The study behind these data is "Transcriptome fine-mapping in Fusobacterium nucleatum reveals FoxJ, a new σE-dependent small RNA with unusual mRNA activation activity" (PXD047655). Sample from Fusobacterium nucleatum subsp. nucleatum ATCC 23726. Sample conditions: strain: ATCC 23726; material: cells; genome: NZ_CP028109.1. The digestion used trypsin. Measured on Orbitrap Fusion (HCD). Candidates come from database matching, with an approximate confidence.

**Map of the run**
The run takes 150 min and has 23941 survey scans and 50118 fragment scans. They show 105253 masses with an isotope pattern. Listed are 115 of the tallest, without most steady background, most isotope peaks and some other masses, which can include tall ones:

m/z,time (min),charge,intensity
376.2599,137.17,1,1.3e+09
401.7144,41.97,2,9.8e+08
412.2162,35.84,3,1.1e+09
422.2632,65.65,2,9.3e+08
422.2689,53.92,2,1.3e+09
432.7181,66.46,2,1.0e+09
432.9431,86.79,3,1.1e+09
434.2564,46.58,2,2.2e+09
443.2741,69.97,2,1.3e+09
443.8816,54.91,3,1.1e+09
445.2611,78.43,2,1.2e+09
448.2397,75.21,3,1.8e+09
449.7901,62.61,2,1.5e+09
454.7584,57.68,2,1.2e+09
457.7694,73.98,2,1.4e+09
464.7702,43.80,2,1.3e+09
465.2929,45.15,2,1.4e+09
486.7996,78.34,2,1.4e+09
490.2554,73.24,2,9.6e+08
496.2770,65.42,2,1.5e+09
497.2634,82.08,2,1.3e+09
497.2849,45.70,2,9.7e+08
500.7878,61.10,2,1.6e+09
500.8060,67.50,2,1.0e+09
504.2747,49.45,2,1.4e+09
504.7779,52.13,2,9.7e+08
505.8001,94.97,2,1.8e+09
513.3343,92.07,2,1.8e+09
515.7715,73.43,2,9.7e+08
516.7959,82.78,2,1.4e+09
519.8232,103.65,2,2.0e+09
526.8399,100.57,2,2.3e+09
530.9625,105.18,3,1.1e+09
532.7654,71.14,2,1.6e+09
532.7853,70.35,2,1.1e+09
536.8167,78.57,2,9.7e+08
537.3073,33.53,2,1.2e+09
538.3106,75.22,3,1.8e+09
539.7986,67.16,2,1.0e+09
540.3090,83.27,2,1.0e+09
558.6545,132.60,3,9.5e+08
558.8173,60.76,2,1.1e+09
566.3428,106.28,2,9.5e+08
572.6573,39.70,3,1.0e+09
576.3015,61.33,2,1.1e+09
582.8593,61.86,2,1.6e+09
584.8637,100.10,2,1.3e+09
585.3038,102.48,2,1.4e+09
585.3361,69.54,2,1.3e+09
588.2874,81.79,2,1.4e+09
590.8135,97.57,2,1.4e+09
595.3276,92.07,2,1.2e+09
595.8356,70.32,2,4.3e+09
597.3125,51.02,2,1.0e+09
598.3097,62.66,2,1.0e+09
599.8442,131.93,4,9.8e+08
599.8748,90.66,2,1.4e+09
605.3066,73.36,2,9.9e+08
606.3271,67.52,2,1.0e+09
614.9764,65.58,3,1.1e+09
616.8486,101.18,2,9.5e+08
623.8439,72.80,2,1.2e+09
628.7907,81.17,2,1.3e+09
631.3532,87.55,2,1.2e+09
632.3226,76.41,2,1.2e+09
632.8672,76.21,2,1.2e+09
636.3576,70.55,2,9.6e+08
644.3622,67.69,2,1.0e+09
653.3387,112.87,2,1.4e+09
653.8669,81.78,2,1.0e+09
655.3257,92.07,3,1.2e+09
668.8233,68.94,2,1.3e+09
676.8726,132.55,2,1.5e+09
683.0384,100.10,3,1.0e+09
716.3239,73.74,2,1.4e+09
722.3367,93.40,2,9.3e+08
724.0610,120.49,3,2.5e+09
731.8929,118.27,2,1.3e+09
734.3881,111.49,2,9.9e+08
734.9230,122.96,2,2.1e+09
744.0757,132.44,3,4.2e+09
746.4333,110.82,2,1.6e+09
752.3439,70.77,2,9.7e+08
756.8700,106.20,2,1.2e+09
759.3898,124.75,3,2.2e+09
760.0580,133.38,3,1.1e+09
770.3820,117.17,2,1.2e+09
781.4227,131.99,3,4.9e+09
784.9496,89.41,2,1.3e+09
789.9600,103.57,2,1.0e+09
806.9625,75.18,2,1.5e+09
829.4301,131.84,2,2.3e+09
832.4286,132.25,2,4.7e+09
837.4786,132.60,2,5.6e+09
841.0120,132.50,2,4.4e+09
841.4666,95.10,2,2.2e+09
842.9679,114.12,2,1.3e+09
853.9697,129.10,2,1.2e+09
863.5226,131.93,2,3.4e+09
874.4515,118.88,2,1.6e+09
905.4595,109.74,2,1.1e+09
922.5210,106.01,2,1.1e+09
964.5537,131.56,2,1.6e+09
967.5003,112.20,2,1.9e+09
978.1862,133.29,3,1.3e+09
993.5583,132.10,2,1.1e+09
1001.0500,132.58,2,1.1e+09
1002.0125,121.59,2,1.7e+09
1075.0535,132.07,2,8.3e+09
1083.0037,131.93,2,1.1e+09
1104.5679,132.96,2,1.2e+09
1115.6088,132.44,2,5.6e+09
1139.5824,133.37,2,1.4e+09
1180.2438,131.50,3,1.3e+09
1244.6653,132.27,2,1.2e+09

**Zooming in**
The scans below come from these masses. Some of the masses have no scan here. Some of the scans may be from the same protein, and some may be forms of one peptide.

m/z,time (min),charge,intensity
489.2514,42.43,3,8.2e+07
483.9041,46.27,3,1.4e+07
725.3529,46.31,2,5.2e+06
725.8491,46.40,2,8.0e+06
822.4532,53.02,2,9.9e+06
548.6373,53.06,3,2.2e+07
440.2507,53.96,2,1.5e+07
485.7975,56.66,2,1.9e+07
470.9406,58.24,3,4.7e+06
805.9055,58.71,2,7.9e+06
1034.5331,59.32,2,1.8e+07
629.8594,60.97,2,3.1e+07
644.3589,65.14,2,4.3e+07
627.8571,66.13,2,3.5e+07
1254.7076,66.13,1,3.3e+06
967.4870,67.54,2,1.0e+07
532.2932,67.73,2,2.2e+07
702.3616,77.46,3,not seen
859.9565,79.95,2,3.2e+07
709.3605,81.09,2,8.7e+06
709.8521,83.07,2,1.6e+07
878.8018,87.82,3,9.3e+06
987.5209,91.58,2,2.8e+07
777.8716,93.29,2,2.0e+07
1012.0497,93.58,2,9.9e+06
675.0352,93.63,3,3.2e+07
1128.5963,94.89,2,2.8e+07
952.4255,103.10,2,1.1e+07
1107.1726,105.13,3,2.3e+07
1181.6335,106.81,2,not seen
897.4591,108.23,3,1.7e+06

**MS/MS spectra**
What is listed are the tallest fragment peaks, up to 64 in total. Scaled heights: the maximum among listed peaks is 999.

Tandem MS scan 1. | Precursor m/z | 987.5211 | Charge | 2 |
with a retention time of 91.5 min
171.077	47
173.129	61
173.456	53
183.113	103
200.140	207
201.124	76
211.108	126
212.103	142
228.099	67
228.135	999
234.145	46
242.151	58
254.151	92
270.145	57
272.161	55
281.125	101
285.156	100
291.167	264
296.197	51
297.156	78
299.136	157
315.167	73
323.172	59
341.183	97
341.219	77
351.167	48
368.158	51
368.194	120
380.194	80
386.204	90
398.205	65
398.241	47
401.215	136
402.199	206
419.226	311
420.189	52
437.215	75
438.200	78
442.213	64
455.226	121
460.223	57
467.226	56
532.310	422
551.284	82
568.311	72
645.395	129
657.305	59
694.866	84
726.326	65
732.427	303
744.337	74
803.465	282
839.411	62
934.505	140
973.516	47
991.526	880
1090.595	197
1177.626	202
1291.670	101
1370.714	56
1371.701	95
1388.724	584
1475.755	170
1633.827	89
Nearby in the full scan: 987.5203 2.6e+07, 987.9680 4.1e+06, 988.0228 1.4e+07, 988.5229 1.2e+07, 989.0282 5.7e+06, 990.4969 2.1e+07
Proposed peptides:
  INIGTSPNSVGMASIIQGSK | 0.99
Protein: Autotransporter beta-domain protein (HMPREF0397_1159, D5RD74)
Fragment assignments: y2 at 234.145 | y3 at 291.167 | y4 at 419.226 | y5 at 532.310 | y6 at 645.395 | y7 at 732.427 | y8 at 803.465 | y9 at 934.505 | y10 at 991.526 | y11 at 1090.595 | y12 at 1177.626 | y13 at 1291.670 | y14 at 1388.724 | y14++ at 694.866 | y15 at 1475.755 | y17 at 1633.827 | b2 at 228.135 | b3 at 341.219 | b4 at 398.241 | y4-H2O at 401.215 | y4-NH3 at 402.199 | y10-H2O at 973.516 | y14-H2O at 1370.714 | y14-NH3 at 1371.701 | b2-NH3 at 211.108 | b6-H2O at 568.311 | a2 at 200.140 | internal SI-CO at 173.129 | internal SI-H2O at 183.113 | internal SI at 201.124 | internal PN at 212.103 | internal IQ at 242.151 | internal IGT-H2O at 254.151 | internal IGT at 272.161 | internal SPN-H2O at 281.125 | internal NIG at 285.156 | internal SPN at 299.136 | internal NIGT at 386.204 | internal PNSV at 398.205 | internal PNSVG at 455.226

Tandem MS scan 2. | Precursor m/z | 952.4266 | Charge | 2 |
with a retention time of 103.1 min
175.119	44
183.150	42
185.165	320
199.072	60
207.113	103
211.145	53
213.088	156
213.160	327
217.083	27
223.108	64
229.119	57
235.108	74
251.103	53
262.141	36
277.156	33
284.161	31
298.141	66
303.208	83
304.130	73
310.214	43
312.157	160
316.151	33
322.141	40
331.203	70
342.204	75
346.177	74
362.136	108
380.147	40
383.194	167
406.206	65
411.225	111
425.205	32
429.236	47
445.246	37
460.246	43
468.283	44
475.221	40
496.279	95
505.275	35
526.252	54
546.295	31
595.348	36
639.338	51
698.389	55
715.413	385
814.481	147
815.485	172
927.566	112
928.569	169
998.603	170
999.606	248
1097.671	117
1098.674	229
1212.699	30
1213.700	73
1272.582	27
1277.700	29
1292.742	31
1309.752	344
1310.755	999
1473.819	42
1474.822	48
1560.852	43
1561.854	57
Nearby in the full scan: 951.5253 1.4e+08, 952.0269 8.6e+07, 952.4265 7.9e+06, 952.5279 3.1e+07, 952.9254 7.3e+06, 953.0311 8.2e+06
Proposed peptides:
  SFSYFSMDNSVLTYDK | 0.90
Protein: Autotransporter beta-domain protein (HMPREF0397_1159, D5RD74)
Fragment assignments: y2 at 262.141 | y3 at 425.205 | y4 at 526.252 | y5 at 639.338 | y11 at 1272.582 | b2 at 235.108 | b3 at 322.141 | b3-H2O at 304.130 | a2 at 207.113
Probably mixed in: LVESYPDVAIVPIVSSGR, 2+, precursor 951.02. Ions: y1 at 175.119 | b2 at 213.160 | b3 at 342.204 | y4 at 406.206 | b4 at 429.236 | y5 at 505.275 | y7 at 715.413 | y8 at 814.481 | y9 at 927.566 | y10 at 998.603 | y11 at 1097.671 | y12 at 1212.699 | y13 at 1309.752

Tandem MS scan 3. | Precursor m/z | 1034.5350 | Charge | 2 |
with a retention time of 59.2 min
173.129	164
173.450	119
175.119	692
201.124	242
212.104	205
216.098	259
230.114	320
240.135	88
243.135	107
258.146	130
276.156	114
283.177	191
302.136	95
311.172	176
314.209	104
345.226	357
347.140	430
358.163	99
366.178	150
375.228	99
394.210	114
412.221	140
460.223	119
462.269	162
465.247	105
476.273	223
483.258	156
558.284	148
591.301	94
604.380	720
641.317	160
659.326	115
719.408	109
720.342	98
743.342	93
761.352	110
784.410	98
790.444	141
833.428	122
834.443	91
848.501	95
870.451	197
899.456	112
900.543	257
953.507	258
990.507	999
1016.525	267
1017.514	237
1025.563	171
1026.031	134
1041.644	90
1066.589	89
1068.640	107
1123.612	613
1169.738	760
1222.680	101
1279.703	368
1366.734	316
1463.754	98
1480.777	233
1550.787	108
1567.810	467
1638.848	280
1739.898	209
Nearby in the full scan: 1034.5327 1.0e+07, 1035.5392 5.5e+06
Proposed peptides:
  AGTVTASNSGVGLYADK[+14.0157]STVR | 0.90
Protein: Autotransporter beta-domain protein (HMPREF0397_1159, D5RD74)
Fragment assignments: y1 at 175.119 | y4 at 462.269 | y5 at 604.380 | y6 at 719.408 | y7 at 790.444 | y8 at 953.507 | y9 at 1066.589 | y10 at 1123.612 | y11 at 1222.680 | y12 at 1279.703 | y13 at 1366.734 | y14 at 1480.777 | y15 at 1567.810 | y15++ at 784.410 | y16 at 1638.848 | y17 at 1739.898 | y17++ at 870.451 | b3 at 230.114 | y14-NH3 at 1463.754 | y15-NH3 at 1550.787 | y20-NH3++ at 990.507 | b3-H2O at 212.104 | b4-H2O at 311.172 | b5-H2O at 412.221 | b6-H2O at 483.258 | precursor-NH3++ at 1026.031 | internal TV-CO at 173.129 | internal TV at 201.124 | internal DK[+14.0157] at 258.146

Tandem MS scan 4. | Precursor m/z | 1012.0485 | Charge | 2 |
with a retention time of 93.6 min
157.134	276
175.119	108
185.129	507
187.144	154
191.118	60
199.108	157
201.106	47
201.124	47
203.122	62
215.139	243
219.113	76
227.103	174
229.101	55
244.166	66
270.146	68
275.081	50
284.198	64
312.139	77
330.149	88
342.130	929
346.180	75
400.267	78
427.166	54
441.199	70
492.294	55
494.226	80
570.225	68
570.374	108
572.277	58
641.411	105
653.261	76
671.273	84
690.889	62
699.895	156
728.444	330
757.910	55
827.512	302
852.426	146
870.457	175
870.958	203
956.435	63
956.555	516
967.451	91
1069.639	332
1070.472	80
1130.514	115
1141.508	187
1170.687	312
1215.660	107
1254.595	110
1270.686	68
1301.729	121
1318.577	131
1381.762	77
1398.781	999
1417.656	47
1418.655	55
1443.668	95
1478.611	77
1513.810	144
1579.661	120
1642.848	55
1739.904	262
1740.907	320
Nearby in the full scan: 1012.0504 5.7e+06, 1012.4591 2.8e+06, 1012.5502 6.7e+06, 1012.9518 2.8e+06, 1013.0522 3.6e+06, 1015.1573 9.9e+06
Proposed peptides:
  ALVPEDPMTIEVSAGIRPK | 0.99
Protein: Autotransporter beta-domain protein (HMPREF0397_1159, D5RD74)
Fragment assignments: y2 at 244.166 | y3 at 400.267 | y5 at 570.374 | y6 at 641.411 | y7 at 728.444 | y8 at 827.512 | y9 at 956.555 | y10 at 1069.639 | y11 at 1170.687 | y12 at 1301.729 | y13 at 1398.781 | y13++ at 699.895 | y14 at 1513.810 | y15 at 1642.848 | y16 at 1739.904 | y16++ at 870.457 | b2 at 185.129 | b3 at 284.198 | y13-NH3 at 1381.762 | y13-H2O++ at 690.889 | a2 at 157.134 | internal TI-CO at 187.144 | internal PE-CO at 199.108 | internal PM-CO at 201.106 | internal TI at 215.139 | internal PE at 227.103 | internal PM at 229.101 | internal PMT-H2O at 312.139 | internal PMT at 330.149 | internal PED at 342.130 | internal MTI at 346.180 | internal VPED at 441.199 | internal PEDPM at 570.225 | internal PMTIE at 572.277 | internal PEDPMT at 671.273 | y16++ iso1 at 870.958 | y16 iso1 at 1740.907

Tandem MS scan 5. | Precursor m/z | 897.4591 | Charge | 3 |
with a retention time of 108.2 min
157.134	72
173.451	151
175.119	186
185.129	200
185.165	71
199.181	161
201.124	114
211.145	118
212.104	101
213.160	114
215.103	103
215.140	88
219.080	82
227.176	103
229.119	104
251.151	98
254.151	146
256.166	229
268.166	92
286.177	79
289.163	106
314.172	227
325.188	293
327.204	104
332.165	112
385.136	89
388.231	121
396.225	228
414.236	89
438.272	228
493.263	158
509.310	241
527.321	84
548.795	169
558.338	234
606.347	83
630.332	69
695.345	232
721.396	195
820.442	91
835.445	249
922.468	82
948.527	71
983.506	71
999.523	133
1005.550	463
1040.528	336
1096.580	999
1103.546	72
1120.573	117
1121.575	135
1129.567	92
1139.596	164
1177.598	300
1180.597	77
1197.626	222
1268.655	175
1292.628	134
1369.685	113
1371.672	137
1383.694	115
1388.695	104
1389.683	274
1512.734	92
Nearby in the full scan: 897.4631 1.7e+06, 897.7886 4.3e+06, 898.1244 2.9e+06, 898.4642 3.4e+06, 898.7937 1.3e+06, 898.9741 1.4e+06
Proposed peptides:
  AALASIIATNGGFNPNGN[+0.9840]GLNYGLVNR selected as M+1 | 0.90
Protein: Autotransporter beta-domain protein (HMPREF0397_1159, D5RD74)
Fragment assignments: y1 at 175.119 | y2 at 289.163 | y3 at 388.231 | y5 at 558.338 | y6 at 721.396 | y7 at 835.445 | y8 at 948.527 | y9 at 1005.550 | y10 at 1120.573 | y11 at 1177.598 | y13 at 1388.695 | b3 at 256.166 | b4 at 327.204 | b5 at 414.236 | b6 at 527.321 | y10-NH3 at 1103.546 | y13-NH3 at 1371.672 | y22-H2O++ at 1129.567 | b5-H2O at 396.225 | b6-H2O at 509.310 | internal IAT-H2O at 268.166 | internal IAT at 286.177 | y10 iso1 at 1121.575

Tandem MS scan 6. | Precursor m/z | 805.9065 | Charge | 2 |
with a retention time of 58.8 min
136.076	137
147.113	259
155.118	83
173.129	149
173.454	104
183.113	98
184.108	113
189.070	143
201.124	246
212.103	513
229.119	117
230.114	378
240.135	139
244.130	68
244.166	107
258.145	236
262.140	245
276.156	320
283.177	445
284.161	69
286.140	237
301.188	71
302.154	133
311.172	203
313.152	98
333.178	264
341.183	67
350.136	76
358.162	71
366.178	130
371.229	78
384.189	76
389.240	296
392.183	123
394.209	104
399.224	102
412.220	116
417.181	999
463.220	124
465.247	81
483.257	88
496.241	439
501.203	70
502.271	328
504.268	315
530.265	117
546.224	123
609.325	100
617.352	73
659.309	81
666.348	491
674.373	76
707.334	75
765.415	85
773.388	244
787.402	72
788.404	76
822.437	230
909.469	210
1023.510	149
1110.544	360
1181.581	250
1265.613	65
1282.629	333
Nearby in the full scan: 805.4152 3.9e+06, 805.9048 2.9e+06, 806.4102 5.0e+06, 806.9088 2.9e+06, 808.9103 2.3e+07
Against scan 3, the neutral mass is about 457.26 Da lighter. Shared peaks include scan 3's b3. Moved by the same mass: that scan's y7 to 333.178 (y3 here), y8 to 496.241 (y4 here), y9 to 609.325 (y5 here), y10 to 666.348 (y6 here), y11 to 765.415 (y7 here).
Proposed peptides:
  AGTVTASNSGVGLYADK | 0.99
Protein: Autotransporter beta-domain protein (HMPREF0397_1159, D5RD74)
Fragment assignments: y1 at 147.113 | y2 at 262.140 | y3 at 333.178 | y4 at 496.241 | y5 at 609.325 | y6 at 666.348 | y7 at 765.415 | y8 at 822.437 | y9 at 909.469 | y10 at 1023.510 | y11 at 1110.544 | y12 at 1181.581 | y13 at 1282.629 | b3 at 230.114 | y2-H2O at 244.130 | y13-NH3 at 1265.613 | b3-H2O at 212.103 | b4-H2O at 311.172 | b5-H2O at 412.220 | b6-H2O at 483.257 | internal TV-CO at 173.129 | internal TV-H2O at 183.113 | internal TV at 201.124 | internal GTV-H2O at 240.135 | internal GTV at 258.145 | internal YAD at 350.136 | internal LYAD at 463.220 | immonium Y at 136.076

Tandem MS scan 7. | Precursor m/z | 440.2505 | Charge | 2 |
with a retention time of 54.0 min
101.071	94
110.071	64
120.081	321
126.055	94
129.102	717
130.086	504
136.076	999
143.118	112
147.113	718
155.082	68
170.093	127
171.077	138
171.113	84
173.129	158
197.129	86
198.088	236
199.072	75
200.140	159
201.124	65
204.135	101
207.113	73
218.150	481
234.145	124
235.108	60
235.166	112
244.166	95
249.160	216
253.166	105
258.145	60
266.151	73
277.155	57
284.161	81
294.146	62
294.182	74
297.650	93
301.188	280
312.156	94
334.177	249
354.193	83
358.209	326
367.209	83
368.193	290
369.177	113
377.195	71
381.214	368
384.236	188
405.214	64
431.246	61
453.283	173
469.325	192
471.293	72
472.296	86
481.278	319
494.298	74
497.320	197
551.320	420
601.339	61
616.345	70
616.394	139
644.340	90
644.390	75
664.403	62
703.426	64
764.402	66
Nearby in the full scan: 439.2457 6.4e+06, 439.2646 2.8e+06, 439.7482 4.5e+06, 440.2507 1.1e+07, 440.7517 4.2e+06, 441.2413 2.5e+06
Proposed peptides:
  QSIGLYAK | 0.99
Protein: Autotransporter beta-domain protein (HMPREF0397_1159, D5RD74)
Fragment assignments: y1 at 147.113 | y2 at 218.150 | y3 at 381.214 | y4 at 494.298 | y5 at 551.320 | y6 at 664.403 | y1-H2O at 129.102 | y1-NH3 at 130.086 | y2-H2O at 200.140 | y2-NH3 at 201.124 | b2-H2O at 198.088 | b2-NH3 at 199.072 | b3-NH3 at 312.156 | b4-H2O at 368.193 | b4-NH3 at 369.177 | b5-H2O at 481.278 | b6-H2O at 644.340 | a1 at 101.071 | a3 at 301.188 | precursor-H2O++ at 431.246 | internal IG-CO at 143.118 | internal IG at 171.113 | internal YA-CO at 207.113 | internal YA at 235.108 | internal LY-CO at 249.160 | internal SIG at 258.145 | internal LY at 277.155 | internal GLY at 334.177 | internal GLYA at 405.214 | immonium Y at 136.076

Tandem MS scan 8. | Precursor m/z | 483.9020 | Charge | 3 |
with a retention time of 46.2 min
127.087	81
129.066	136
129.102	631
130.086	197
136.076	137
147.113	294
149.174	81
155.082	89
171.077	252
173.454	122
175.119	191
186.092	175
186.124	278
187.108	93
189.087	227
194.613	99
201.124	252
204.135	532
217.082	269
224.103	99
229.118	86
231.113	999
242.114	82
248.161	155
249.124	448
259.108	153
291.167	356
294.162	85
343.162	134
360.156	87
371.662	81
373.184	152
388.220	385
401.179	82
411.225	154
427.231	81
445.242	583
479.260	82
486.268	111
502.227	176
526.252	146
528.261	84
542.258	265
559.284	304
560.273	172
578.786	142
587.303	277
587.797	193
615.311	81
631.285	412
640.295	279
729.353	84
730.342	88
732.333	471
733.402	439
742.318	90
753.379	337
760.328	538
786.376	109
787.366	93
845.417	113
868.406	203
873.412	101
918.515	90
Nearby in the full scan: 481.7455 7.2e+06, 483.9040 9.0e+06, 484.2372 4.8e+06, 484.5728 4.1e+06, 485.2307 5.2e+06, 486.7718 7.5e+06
Proposed peptides:
  EFTDREINGPSGK | 0.99
Protein: Autotransporter beta-domain protein (HMPREF0397_1159, D5RD74)
Fragment assignments: y1 at 147.113 | y2 at 204.135 | y3 at 291.167 | y4 at 388.220 | y4++ at 194.613 | y5 at 445.242 | y6 at 559.284 | y9++ at 479.260 | y11++ at 587.303 | y1-H2O at 129.102 | y1-NH3 at 130.086 | y2-H2O at 186.124 | y2-NH3 at 187.108 | y5-H2O at 427.231 | y6-NH3 at 542.258 | y10-NH3++ at 528.261 | y11-NH3++ at 578.786 | b2-H2O at 259.108 | b3-H2O at 360.156 | b5-H2O at 631.285 | b6-H2O at 760.328 | b7-H2O at 873.412 | a2 at 249.124 | internal GPS-H2O at 224.103 | internal GPS at 242.114 | internal TDR at 373.184 | internal DRE at 401.179 | internal TDRE at 502.227

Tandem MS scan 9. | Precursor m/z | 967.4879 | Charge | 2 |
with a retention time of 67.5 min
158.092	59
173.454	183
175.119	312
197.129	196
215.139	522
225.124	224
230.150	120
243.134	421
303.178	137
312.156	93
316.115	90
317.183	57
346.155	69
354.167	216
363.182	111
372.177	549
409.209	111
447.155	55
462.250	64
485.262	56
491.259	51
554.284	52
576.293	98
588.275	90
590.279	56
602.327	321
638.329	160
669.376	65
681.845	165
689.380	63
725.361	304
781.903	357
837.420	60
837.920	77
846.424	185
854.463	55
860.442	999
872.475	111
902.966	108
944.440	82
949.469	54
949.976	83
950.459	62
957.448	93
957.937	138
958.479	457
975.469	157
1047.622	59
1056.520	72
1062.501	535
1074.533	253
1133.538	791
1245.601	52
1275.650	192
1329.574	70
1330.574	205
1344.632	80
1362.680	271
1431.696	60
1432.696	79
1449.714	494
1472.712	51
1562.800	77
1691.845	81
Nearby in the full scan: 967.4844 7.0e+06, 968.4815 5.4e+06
Proposed peptides:
  EIEISSK[+14.0157]ASDGNLNVGMR | 0.90
Protein: Autotransporter beta-domain protein (HMPREF0397_1159, D5RD74)
Fragment assignments: y1 at 175.119 | y3 at 363.182 | y4 at 462.250 | y5 at 576.293 | y6 at 689.380 | y8 at 860.442 | y9 at 975.469 | y10 at 1062.501 | y11 at 1133.538 | y12 at 1275.650 | y12++ at 638.329 | y13 at 1362.680 | y13++ at 681.845 | y14 at 1449.714 | y14++ at 725.361 | y15 at 1562.800 | y15++ at 781.903 | y16 at 1691.845 | y16++ at 846.424 | y17++ at 902.966 | b2 at 243.134 | b3 at 372.177 | b4 at 485.262 | b8 at 872.475 | b10 at 1074.533 | b12 at 1245.601 | b14 at 1472.712 | y1-NH3 at 158.092 | y3-NH3 at 346.155 | y14-H2O at 1431.696 | y14-NH3 at 1432.696 | y16-H2O++ at 837.420 | b2-H2O at 225.124 | b3-H2O at 354.167 | b5-H2O at 554.284 | b8-H2O at 854.463 | b10-H2O at 1056.520 | a2 at 215.139 | precursor-H2O++ at 958.479 | internal SK[+14.0157] at 230.150 | internal SSK[+14.0157] at 317.183 | y16-H2O++ iso1 at 837.920

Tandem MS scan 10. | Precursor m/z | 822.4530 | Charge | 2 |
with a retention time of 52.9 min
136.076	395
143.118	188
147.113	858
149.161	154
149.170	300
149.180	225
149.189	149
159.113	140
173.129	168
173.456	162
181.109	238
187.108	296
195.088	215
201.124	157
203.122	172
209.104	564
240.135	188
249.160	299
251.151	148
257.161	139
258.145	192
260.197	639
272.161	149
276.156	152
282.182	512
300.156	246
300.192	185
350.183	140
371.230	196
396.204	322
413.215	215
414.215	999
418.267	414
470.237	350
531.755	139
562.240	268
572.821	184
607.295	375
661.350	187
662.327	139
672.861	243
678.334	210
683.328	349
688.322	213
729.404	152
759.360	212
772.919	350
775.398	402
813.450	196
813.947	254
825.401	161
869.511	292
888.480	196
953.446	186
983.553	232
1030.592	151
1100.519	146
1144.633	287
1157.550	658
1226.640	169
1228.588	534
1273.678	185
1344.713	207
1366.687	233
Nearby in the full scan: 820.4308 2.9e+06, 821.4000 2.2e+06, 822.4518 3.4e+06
Proposed peptides:
  VSIAENK[+14.0157]INNEGTIK | 0.90
Protein: Autotransporter beta-domain protein (HMPREF0397_1159, D5RD74)
Fragment assignments: y1 at 147.113 | y2 at 260.197 | y4 at 418.267 | y6 at 661.350 | y7 at 775.398 | y8 at 888.480 | y9 at 1030.592 | y10 at 1144.633 | y10++ at 572.821 | y11 at 1273.678 | y12 at 1344.713 | y12++ at 672.861 | y13++ at 729.404 | y14++ at 772.919 | b2 at 187.108 | b3 at 300.192 | b4 at 371.230 | b8 at 869.511 | b9 at 983.553 | b11 at 1226.640 | b3-H2O at 282.182 | b13-H2O at 1366.687 | a2 at 159.113 | precursor-H2O++ at 813.450 | precursor-NH3++ at 813.947 | internal SI-CO at 173.129 | internal SI at 201.124 | internal NK[+14.0157] at 257.161 | internal SIA at 272.161

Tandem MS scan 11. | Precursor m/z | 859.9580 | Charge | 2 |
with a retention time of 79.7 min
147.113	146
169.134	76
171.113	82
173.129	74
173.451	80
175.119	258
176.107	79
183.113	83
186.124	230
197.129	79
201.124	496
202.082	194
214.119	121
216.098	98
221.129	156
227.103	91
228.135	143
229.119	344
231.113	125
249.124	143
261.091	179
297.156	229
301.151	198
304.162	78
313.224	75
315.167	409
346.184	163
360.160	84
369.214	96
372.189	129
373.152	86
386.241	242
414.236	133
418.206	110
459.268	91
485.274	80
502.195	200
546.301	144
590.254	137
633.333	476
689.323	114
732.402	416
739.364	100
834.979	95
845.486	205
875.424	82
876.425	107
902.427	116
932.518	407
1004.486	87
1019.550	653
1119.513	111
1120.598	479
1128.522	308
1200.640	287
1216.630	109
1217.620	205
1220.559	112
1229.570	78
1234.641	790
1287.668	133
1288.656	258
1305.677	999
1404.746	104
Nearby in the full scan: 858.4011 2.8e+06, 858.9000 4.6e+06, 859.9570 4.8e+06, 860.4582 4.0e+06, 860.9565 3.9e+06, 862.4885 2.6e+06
Proposed peptides:
  LSNVANTSSIVSSLGNR | 0.99
Protein: Autotransporter beta-domain protein (HMPREF0397_1159, D5RD74)
Fragment assignments: y1 at 175.119 | y3 at 346.184 | y4 at 459.268 | y5 at 546.301 | y6 at 633.333 | y7 at 732.402 | y8 at 845.486 | y9 at 932.518 | y10 at 1019.550 | y11 at 1120.598 | y12 at 1234.641 | y13 at 1305.677 | y14 at 1404.746 | b2 at 201.124 | b3 at 315.167 | b4 at 414.236 | b5 at 485.274 | y12-H2O at 1216.630 | y12-NH3 at 1217.620 | y13-H2O at 1287.668 | y13-NH3 at 1288.656 | b2-H2O at 183.113 | b3-H2O at 297.156 | a2 at 173.129 | a4 at 386.241 | internal VA at 171.113 | internal NV-CO at 186.124 | internal SN at 202.082 | internal NV at 214.119 | internal NT at 216.098 | internal SNV at 301.151 | internal SNVA at 372.189
Probably mixed in: DLMETPEYSQEFTK, 2+, precursor 859.39. Ions: y1 at 147.113 | b2 at 229.119 | b3 at 360.160 | b5 at 590.254 | y6 at 739.364 | y7 at 902.427 | y9 at 1128.522 | y10 at 1229.570

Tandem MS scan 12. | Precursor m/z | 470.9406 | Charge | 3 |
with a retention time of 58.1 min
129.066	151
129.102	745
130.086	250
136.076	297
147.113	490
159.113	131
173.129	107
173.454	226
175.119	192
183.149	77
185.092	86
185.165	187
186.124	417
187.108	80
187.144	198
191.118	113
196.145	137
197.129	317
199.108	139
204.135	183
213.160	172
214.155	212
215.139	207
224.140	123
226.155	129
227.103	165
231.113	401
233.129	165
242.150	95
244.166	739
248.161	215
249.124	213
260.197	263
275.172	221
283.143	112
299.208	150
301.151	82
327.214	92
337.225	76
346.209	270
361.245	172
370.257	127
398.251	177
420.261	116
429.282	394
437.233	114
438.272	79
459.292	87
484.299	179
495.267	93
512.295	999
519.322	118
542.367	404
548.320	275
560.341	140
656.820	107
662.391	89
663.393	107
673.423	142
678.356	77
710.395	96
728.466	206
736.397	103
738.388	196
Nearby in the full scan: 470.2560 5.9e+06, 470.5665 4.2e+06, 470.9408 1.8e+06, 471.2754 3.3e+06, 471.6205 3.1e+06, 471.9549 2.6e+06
Proposed peptides:
  RAVANPELTIAAGK | 0.99
Protein: Autotransporter beta-domain protein (HMPREF0397_1159, D5RD74)
Fragment assignments: y1 at 147.113 | y2 at 204.135 | y3 at 275.172 | y4 at 346.209 | y5 at 459.292 | y6 at 560.341 | y7 at 673.423 | b3 at 327.214 | b4 at 398.251 | b5 at 512.295 | b7 at 738.388 | y1-H2O at 129.102 | y1-NH3 at 130.086 | y2-H2O at 186.124 | y2-NH3 at 187.108 | b4-NH3++ at 191.118 | b5-NH3 at 495.267 | a4 at 370.257 | a5 at 484.299 | a7 at 710.395 | internal AVA at 242.150

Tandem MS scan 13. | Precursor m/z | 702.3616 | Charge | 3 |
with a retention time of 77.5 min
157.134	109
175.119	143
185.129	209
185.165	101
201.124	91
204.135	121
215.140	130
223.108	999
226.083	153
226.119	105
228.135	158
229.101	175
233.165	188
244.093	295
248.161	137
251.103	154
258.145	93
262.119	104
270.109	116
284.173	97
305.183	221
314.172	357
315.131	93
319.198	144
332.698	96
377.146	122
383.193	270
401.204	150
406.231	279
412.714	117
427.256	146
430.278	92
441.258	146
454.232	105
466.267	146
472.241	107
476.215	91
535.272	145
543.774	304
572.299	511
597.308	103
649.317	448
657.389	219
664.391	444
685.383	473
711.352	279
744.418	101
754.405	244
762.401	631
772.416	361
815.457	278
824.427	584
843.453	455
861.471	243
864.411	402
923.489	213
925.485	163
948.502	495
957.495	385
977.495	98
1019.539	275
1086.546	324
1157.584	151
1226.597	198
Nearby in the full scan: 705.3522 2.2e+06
Proposed peptides:
  RNIGMLSANEASVINETTGK | 0.99
Protein: Autotransporter beta-domain protein (HMPREF0397_1159, D5RD74)
Fragment assignments: y2 at 204.135 | y3 at 305.183 | y4 at 406.231 | y5 at 535.272 | y6 at 649.317 | y7 at 762.401 | y8 at 861.471 | y9 at 948.502 | y10 at 1019.539 | b4 at 441.258 | b5 at 572.299 | b6 at 685.383 | b7 at 772.416 | b8 at 843.453 | b9 at 957.495 | b10 at 1086.546 | b10++ at 543.774 | b11 at 1157.584 | b7-H2O at 754.405 | b12-H2O at 1226.597 | a6 at 657.389 | a7 at 744.418 | a8 at 815.457 | internal LS at 201.124 | internal NE-H2O at 226.083 | internal NI at 228.135 | internal NE at 244.093 | internal ASV at 258.145 | internal ANE at 315.131

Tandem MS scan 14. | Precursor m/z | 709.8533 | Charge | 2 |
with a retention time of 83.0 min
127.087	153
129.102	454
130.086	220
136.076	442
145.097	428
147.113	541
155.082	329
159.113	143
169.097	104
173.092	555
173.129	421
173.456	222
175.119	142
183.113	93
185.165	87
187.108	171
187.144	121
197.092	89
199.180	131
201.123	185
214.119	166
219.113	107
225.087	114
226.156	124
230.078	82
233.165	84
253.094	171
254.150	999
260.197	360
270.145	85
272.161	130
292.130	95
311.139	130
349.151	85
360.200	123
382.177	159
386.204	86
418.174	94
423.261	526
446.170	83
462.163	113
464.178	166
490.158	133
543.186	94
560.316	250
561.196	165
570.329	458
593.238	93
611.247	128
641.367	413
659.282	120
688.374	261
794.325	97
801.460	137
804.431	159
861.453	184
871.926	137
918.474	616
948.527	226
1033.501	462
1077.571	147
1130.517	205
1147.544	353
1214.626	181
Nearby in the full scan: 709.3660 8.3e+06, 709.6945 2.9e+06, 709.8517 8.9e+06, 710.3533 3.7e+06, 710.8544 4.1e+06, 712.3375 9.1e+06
Proposed peptides:
  ATVNN[+0.9840]GGYAFYLK | 0.99
Protein: Autotransporter beta-domain protein (HMPREF0397_1159, D5RD74)
Fragment assignments: y1 at 147.113 | y2 at 260.197 | y3 at 423.261 | y4 at 570.329 | y5 at 641.367 | y6 at 804.431 | y7 at 861.453 | y8 at 918.474 | y9 at 1033.501 | y10 at 1147.544 | b2 at 173.092 | b3 at 272.161 | b4 at 386.204 | y1-H2O at 129.102 | y1-NH3 at 130.086 | y10-NH3 at 1130.517 | b2-H2O at 155.082 | b3-H2O at 254.150 | a2 at 145.097 | internal TV-CO at 173.129 | internal TV-H2O at 183.113 | internal TV at 201.123 | internal VN at 214.119 | internal AF at 219.113 | internal NN[+0.9840] at 230.078 | internal GYA at 292.130 | internal FY at 311.139 | internal GGYA at 349.151 | internal YAF at 382.177 | immonium Y at 136.076

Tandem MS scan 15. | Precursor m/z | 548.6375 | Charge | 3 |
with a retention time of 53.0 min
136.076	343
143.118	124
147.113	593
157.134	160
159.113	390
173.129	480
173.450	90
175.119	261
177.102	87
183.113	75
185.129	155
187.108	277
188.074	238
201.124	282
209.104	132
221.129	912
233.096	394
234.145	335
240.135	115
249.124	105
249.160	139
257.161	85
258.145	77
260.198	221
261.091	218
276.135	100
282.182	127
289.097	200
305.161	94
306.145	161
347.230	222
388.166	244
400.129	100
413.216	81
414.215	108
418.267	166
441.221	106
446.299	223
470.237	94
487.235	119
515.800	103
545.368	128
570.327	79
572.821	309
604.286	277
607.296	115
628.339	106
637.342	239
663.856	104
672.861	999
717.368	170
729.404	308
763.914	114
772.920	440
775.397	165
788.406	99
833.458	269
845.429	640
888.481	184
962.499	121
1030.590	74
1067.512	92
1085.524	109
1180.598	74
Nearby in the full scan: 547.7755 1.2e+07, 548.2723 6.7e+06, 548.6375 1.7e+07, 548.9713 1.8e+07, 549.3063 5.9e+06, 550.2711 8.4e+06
The same neutral mass as scan 10, at another charge and at about the same time. Shared peaks include scan 10's y4, y7, y8, y9, y10++, y12++, y13++ and y14++.
Proposed peptides:
  VSIAENK[+14.0157]INNEGTIK | 0.90
Protein: Autotransporter beta-domain protein (HMPREF0397_1159, D5RD74)
Fragment assignments: y1 at 147.113 | y2 at 260.198 | y4 at 418.267 | y7 at 775.397 | y8 at 888.481 | y9 at 1030.590 | y9++ at 515.800 | y10++ at 572.821 | y11++ at 637.342 | y12++ at 672.861 | y13++ at 729.404 | y14++ at 772.920 | b2 at 187.108 | y4-NH3++ at 201.124 | y11-H2O++ at 628.339 | y12-H2O++ at 663.856 | y14-H2O++ at 763.914 | b3-H2O at 282.182 | a2 at 159.113

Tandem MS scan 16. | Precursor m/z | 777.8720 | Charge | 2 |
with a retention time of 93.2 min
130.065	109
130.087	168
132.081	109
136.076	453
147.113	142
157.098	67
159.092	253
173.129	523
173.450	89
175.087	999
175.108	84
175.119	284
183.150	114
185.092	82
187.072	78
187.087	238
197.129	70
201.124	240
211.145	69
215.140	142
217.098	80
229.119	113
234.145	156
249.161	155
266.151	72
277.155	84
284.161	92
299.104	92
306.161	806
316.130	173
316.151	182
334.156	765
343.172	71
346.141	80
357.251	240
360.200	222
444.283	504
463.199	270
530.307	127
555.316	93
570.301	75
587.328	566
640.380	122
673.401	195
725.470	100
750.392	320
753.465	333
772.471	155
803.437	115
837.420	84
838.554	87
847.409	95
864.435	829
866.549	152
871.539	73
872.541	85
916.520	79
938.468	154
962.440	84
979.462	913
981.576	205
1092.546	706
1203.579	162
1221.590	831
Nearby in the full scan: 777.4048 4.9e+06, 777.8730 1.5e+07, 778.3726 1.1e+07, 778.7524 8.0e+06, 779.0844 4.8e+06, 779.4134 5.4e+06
Proposed peptides:
  FWEIDNYGGIGQR | 0.99
Protein: Autotransporter beta-domain protein (HMPREF0397_1159, D5RD74)
Fragment assignments: y1 at 175.119 | y3 at 360.200 | y5 at 530.307 | y6 at 587.328 | y7 at 750.392 | y8 at 864.435 | y9 at 979.462 | y10 at 1092.546 | y11 at 1221.590 | b2 at 334.156 | b3 at 463.199 | y3-NH3 at 343.172 | y6-NH3 at 570.301 | y8-NH3 at 847.409 | y9-NH3 at 962.440 | y11-H2O at 1203.579 | a2 at 306.161 | internal ID-CO at 201.124 | internal ID at 229.119 | internal WE at 316.130 | immonium Y at 136.076 | immonium W at 159.092
Probably mixed in: IIRGEALIDQSSITGEYMPIK, 3+, precursor 778.75. Ions: y1 at 147.113 | y3 at 357.251 | b6 at 640.380 | b7 at 753.465 | y7 at 837.420 | b8 at 866.549 | y8 at 938.468 | b9 at 981.576

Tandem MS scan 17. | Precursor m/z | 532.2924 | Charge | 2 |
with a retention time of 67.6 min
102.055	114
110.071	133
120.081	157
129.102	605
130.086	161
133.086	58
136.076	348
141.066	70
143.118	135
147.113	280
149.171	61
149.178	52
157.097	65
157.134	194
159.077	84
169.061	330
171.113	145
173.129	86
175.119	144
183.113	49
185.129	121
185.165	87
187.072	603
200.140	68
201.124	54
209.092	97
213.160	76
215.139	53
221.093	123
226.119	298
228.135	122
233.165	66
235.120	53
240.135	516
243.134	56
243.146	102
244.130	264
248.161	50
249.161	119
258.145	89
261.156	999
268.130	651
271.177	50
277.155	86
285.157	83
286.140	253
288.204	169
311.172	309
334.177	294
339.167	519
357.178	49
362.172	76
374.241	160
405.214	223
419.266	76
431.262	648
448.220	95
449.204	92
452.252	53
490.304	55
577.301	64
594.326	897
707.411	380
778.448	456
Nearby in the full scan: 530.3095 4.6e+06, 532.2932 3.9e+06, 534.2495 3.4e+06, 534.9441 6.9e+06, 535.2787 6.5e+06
Proposed peptides:
  EGVALYGINK | 0.99
Protein: Autotransporter beta-domain protein (HMPREF0397_1159, D5RD74)
Fragment assignments: y1 at 147.113 | y2 at 261.156 | y3 at 374.241 | y4 at 431.262 | y5 at 594.326 | y6 at 707.411 | y7 at 778.448 | b2 at 187.072 | b3 at 286.140 | b4 at 357.178 | y1-H2O at 129.102 | y1-NH3 at 130.086 | y2-H2O at 243.146 | y2-NH3 at 244.130 | y5-NH3 at 577.301 | b2-H2O at 169.061 | b3-H2O at 268.130 | b4-H2O at 339.167 | b5-H2O at 452.252 | a1 at 102.055 | a2 at 159.077 | a3 at 258.145 | internal VA-CO at 143.118 | internal GV at 157.097 | internal AL-CO at 157.134 | internal VA at 171.113 | internal AL at 185.129 | internal IN-CO at 200.140 | internal YG at 221.093 | internal IN at 228.135 | internal LY-CO at 249.161 | internal LY at 277.155 | internal GIN at 285.157 | internal LYG at 334.177 | internal ALYG at 405.214 | internal YGIN at 448.220 | immonium Y at 136.076

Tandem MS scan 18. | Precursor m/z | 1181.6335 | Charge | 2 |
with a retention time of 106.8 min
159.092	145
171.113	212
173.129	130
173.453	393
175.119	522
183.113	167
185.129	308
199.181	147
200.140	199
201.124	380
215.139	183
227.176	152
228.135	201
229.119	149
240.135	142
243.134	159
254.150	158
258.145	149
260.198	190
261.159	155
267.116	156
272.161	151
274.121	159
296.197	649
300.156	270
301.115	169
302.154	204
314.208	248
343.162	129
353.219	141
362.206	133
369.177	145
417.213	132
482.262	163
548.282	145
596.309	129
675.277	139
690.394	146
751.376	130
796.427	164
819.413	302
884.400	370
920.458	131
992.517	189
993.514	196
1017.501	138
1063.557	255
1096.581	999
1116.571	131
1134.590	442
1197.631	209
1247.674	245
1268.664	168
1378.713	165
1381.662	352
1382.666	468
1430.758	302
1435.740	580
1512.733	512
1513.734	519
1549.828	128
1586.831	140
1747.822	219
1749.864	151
Proposed peptides:
  ISLIGENSIGMIAANTSK[+14.0157]WGSAK | 0.90
Protein: Autotransporter beta-domain protein (HMPREF0397_1159, D5RD74)
Fragment assignments: y4 at 362.206 | y5 at 548.282 | y6 at 690.394 | y9 at 992.517 | y10 at 1063.557 | y11 at 1134.590 | y12 at 1247.674 | y13 at 1378.713 | y14 at 1435.740 | b2 at 201.124 | b3 at 314.208 | y2-H2O at 200.140 | y11-H2O at 1116.571 | b2-H2O at 183.113 | b3-H2O at 296.197 | b8-H2O at 796.427 | a2 at 173.129 | internal SIG-H2O at 240.135 | internal SIG at 258.145 | internal IGE at 300.156 | internal GEN at 301.115 | internal IGM at 302.154 | immonium W at 159.092 | y9 iso1 at 993.514

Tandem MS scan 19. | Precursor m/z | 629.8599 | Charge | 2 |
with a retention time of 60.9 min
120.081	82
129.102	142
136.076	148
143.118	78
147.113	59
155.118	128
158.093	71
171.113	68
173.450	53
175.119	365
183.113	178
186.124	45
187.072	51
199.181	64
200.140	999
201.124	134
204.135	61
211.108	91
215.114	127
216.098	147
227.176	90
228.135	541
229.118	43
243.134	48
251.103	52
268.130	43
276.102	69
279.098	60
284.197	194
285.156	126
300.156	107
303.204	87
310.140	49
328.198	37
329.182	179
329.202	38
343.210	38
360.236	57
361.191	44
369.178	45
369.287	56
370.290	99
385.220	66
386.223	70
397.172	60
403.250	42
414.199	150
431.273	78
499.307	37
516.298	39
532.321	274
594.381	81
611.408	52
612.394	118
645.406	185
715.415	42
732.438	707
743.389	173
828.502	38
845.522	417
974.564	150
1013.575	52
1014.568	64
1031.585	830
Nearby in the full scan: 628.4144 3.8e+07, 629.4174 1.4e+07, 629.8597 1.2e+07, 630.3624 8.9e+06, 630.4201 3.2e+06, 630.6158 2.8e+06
Proposed peptides:
  NLGEISITAGKR | 0.99
Protein: Autotransporter beta-domain protein (HMPREF0397_1159, D5RD74)
Fragment assignments: y1 at 175.119 | y3 at 360.236 | y4 at 431.273 | y5 at 532.321 | y6 at 645.406 | y7 at 732.438 | y8 at 845.522 | y9 at 974.564 | y10 at 1031.585 | y10++ at 516.298 | b2 at 228.135 | b3 at 285.156 | b4 at 414.199 | y1-NH3 at 158.093 | y3-NH3 at 343.210 | y7-NH3 at 715.415 | y8-NH3 at 828.502 | y10-H2O at 1013.575 | y10-NH3 at 1014.568 | b2-NH3 at 211.108 | b3-NH3 at 268.130 | b4-NH3 at 397.172 | a2 at 200.140 | internal LG-CO at 143.118 | internal LG at 171.113 | internal IS-H2O at 183.113 | internal GK at 186.124 | internal GE at 187.072 | internal IS at 201.124 | internal EI at 243.134 | internal LGE at 300.156

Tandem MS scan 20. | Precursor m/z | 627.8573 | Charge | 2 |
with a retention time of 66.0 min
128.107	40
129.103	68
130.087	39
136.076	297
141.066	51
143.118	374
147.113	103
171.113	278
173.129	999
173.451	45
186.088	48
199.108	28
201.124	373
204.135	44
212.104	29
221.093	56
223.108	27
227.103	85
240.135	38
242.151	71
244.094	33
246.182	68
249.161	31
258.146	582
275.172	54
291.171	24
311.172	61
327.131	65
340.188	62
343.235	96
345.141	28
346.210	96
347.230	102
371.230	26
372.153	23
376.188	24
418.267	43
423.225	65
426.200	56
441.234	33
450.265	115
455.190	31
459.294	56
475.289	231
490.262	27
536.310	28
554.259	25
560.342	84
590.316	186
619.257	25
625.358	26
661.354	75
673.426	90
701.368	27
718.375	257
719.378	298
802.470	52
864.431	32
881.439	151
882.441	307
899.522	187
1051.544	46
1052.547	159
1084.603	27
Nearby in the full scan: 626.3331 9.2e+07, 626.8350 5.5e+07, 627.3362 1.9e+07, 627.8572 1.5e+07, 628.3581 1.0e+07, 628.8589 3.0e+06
Against scan 12, this peptide measures about 156.10 Da lighter. The peaks in common include scan 12's y1, y2, y3, y4, y5, y6 and y7. Moved by the same mass: that scan's b3 to 171.113 (b2 here), b4 to 242.151 (b3 here).
Proposed peptides:
  AVANPELTIAAGK | 0.99
Protein: Autotransporter beta-domain protein (HMPREF0397_1159, D5RD74)
Fragment assignments: y1 at 147.113 | y2 at 204.135 | y3 at 275.172 | y4 at 346.210 | y5 at 459.294 | y6 at 560.342 | y7 at 673.426 | y8 at 802.470 | y9 at 899.522 | y9++ at 450.265 | y11 at 1084.603 | b2 at 171.113 | b3 at 242.151 | y1-H2O at 129.103 | y1-NH3 at 130.087 | y3-NH3 at 258.146 | a2 at 143.118 | internal PEL at 340.188 | internal PELT at 441.234 | internal PELTIA at 625.358

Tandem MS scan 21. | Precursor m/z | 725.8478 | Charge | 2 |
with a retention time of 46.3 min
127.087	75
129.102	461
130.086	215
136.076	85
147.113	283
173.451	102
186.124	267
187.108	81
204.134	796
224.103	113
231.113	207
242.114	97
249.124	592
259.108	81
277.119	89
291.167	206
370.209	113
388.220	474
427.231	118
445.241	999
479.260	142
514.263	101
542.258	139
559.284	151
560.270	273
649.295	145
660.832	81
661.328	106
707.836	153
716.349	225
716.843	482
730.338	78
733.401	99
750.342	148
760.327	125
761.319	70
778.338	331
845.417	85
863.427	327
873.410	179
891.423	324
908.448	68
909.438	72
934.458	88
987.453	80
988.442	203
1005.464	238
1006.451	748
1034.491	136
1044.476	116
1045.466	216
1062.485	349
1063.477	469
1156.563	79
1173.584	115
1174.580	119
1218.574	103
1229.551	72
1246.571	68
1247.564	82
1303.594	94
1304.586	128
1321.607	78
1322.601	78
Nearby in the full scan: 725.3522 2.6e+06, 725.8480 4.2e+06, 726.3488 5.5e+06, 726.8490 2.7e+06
Proposed peptides:
  EFTDREINGPSGK selected as M+1 | 0.85
  something unlisted | 0.15
Protein: Autotransporter beta-domain protein (HMPREF0397_1159, D5RD74)
Fragment assignments: y1 at 147.113 | y2 at 204.134 | y3 at 291.167 | y4 at 388.220 | y5 at 445.241 | y6 at 559.284 | y9++ at 479.260 | y11 at 1173.584 | y12++ at 660.832 | b2 at 277.119 | b5 at 649.295 | b6 at 778.338 | b7 at 891.423 | b8 at 1005.464 | b9 at 1062.485 | b11 at 1246.571 | b12 at 1303.594 | y1-H2O at 129.102 | y1-NH3 at 130.086 | y2-H2O at 186.124 | y2-NH3 at 187.108 | y4-H2O at 370.209 | y5-H2O at 427.231 | y6-NH3 at 542.258 | y11-NH3 at 1156.563 | b2-H2O at 259.108 | b6-H2O at 760.327 | b6-NH3 at 761.319 | b7-H2O at 873.410 | b8-H2O at 987.453 | b8-NH3 at 988.442 | b9-H2O at 1044.476 | b9-NH3 at 1045.466 | b11-NH3 at 1229.551 | a2 at 249.124 | a6 at 750.342 | a7 at 863.427 | a9 at 1034.491 | a11 at 1218.574 | precursor-H2O++ at 716.349 | precursor-NH3++ at 716.843 | internal GPS-H2O at 224.103 | internal GPS at 242.114 | internal DREI at 514.263 | y12++ iso1 at 661.328 | y11 iso1 at 1174.580 | b11 iso1 at 1247.564 | b12 iso1 at 1304.586

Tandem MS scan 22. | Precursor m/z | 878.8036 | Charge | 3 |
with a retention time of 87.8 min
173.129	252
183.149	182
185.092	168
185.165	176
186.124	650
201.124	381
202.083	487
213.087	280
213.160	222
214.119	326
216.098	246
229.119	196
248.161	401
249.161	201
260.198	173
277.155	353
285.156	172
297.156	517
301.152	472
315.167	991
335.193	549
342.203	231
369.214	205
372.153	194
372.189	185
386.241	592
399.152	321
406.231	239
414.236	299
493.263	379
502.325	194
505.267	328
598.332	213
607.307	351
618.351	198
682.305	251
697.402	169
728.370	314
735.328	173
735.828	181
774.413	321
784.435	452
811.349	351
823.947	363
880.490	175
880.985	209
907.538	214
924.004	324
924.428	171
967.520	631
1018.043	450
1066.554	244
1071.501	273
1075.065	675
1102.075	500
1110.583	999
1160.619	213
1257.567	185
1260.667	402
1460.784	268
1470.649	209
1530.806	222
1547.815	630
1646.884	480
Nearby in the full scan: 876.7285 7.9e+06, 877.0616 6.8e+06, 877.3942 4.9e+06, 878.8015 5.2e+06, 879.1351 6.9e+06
Proposed peptides:
  LSNVANTSSIVSSLGNRVNINSASTK selected as M+1 | 0.99
Protein: Autotransporter beta-domain protein (HMPREF0397_1159, D5RD74)
Fragment assignments: y2 at 248.161 | y3 at 335.193 | y4 at 406.231 | y5 at 493.263 | y6 at 607.307 | y14 at 1460.784 | y15 at 1547.815 | y15++ at 774.413 | y16 at 1646.884 | y16++ at 823.947 | y17++ at 880.490 | y18++ at 924.004 | y19++ at 967.520 | y20++ at 1018.043 | y21++ at 1075.065 | y22++ at 1110.583 | b2 at 201.124 | b3 at 315.167 | b4 at 414.236 | y21-NH3++ at 1066.554 | y22-NH3++ at 1102.075 | b3-H2O at 297.156 | a2 at 173.129 | a4 at 386.241 | internal IV-CO at 185.165 | internal NV-CO at 186.124 | internal SN at 202.083 | internal IV at 213.160 | internal NV at 214.119 | internal NT at 216.098 | internal NVA at 285.156 | internal SNV at 301.152 | internal SNVA at 372.189 | y17++ iso1 at 880.985

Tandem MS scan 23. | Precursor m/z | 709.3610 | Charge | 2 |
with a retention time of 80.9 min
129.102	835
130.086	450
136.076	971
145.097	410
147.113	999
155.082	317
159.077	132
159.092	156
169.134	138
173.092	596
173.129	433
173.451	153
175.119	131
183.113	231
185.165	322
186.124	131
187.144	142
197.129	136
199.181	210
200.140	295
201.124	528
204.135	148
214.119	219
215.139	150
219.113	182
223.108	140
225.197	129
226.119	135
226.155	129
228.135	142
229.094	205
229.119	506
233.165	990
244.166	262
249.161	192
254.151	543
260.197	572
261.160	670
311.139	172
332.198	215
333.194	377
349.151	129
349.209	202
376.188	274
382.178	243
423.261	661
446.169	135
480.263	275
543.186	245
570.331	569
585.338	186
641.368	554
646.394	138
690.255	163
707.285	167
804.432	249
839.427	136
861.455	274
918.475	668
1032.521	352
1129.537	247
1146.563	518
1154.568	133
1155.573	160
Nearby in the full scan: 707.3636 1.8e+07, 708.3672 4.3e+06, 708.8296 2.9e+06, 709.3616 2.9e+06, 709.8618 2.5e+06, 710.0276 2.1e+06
Relative to scan 14, this peptide measures about 0.98 Da lighter. Shared peaks include scan 14's y1, y2, y3, y4, y5, y6, y7 and y8. Shifted by that mass: that scan's y9 to 1032.521, y10 to 1146.563.
Proposed peptides:
  ATVNNGGYAFYLK | 0.99
Protein: Autotransporter beta-domain protein (HMPREF0397_1159, D5RD74)
Fragment assignments: y1 at 147.113 | y2 at 260.197 | y3 at 423.261 | y4 at 570.331 | y5 at 641.368 | y6 at 804.432 | y7 at 861.455 | y8 at 918.475 | y9 at 1032.521 | y10 at 1146.563 | b2 at 173.092 | y1-H2O at 129.102 | y1-NH3 at 130.086 | y10-NH3 at 1129.537 | b2-H2O at 155.082 | b3-H2O at 254.151 | a2 at 145.097 | a3 at 244.166 | internal TV-CO at 173.129 | internal TV-H2O at 183.113 | internal VN-CO at 186.124 | internal TV at 201.124 | internal VN at 214.119 | internal AF at 219.113 | internal NN at 229.094 | internal FY at 311.139 | internal GGYA at 349.151 | internal YAF at 382.178 | immonium Y at 136.076

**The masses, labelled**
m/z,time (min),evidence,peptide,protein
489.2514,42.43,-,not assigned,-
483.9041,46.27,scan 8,EFTDREINGPSGK,Autotransporter beta-domain protein (D5RD74)
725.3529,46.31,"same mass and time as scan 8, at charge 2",EFTDREINGPSGK,Autotransporter beta-domain protein (D5RD74)
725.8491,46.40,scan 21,EFTDREINGPSGK selected as M+1,Autotransporter beta-domain protein (D5RD74)
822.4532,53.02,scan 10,VSIAENK[+14.0157]INNEGTIK,Autotransporter beta-domain protein (D5RD74)
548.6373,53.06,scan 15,VSIAENK[+14.0157]INNEGTIK,Autotransporter beta-domain protein (D5RD74)
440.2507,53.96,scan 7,QSIGLYAK,Autotransporter beta-domain protein (D5RD74)
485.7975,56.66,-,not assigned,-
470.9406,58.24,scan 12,RAVANPELTIAAGK,Autotransporter beta-domain protein (D5RD74)
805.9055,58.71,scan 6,AGTVTASNSGVGLYADK,Autotransporter beta-domain protein (D5RD74)
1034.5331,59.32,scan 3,AGTVTASNSGVGLYADK[+14.0157]STVR,Autotransporter beta-domain protein (D5RD74)
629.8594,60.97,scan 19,NLGEISITAGKR,Autotransporter beta-domain protein (D5RD74)
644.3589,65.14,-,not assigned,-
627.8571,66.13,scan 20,AVANPELTIAAGK,Autotransporter beta-domain protein (D5RD74)
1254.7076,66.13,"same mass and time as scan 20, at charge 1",AVANPELTIAAGK,Autotransporter beta-domain protein (D5RD74)
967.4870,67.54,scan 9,EIEISSK[+14.0157]ASDGNLNVGMR,Autotransporter beta-domain protein (D5RD74)
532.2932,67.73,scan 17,EGVALYGINK,Autotransporter beta-domain protein (D5RD74)
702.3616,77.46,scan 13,RNIGMLSANEASVINETTGK,Autotransporter beta-domain protein (D5RD74)
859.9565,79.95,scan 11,LSNVANTSSIVSSLGNR,Autotransporter beta-domain protein (D5RD74)
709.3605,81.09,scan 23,ATVNNGGYAFYLK,Autotransporter beta-domain protein (D5RD74)
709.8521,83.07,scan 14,ATVNN[+0.9840]GGYAFYLK,Autotransporter beta-domain protein (D5RD74)
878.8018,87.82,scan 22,LSNVANTSSIVSSLGNRVNINSASTK selected as M+1,Autotransporter beta-domain protein (D5RD74)
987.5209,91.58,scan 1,INIGTSPNSVGMASIIQGSK,Autotransporter beta-domain protein (D5RD74)
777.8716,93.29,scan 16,FWEIDNYGGIGQR,Autotransporter beta-domain protein (D5RD74)
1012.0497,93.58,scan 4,ALVPEDPMTIEVSAGIRPK,Autotransporter beta-domain protein (D5RD74)
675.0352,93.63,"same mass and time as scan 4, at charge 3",ALVPEDPMTIEVSAGIRPK,Autotransporter beta-domain protein (D5RD74)
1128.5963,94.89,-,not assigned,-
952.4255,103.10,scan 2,SFSYFSMDNSVLTYDK,Autotransporter beta-domain protein (D5RD74)
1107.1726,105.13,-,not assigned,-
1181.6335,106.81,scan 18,ISLIGENSIGMIAANTSK[+14.0157]WGSAK,Autotransporter beta-domain protein (D5RD74)
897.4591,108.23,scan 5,AALASIIATNGGFNPNGN[+0.9840]GLNYGLVNR selected as M+1,Autotransporter beta-domain protein (D5RD74)

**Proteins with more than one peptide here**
- Scans 1, 2, 3, 4, 5, 6, 7, 8, 9, 10, 11, 12, 13, 14, 15, 16, 17, 18, 19, 20, 21, 22 and 23: 20 peptides of Autotransporter beta-domain protein (HMPREF0397_1159, D5RD74). These scans cover residues 119-164, 335-347, 394-406, 554-568, 592-609, 634-656, 659-709, 750-757, 769-789, 832-844, 897-922, 1064-1073, 1231-1246 and 1287-1300 of its 2336 residues.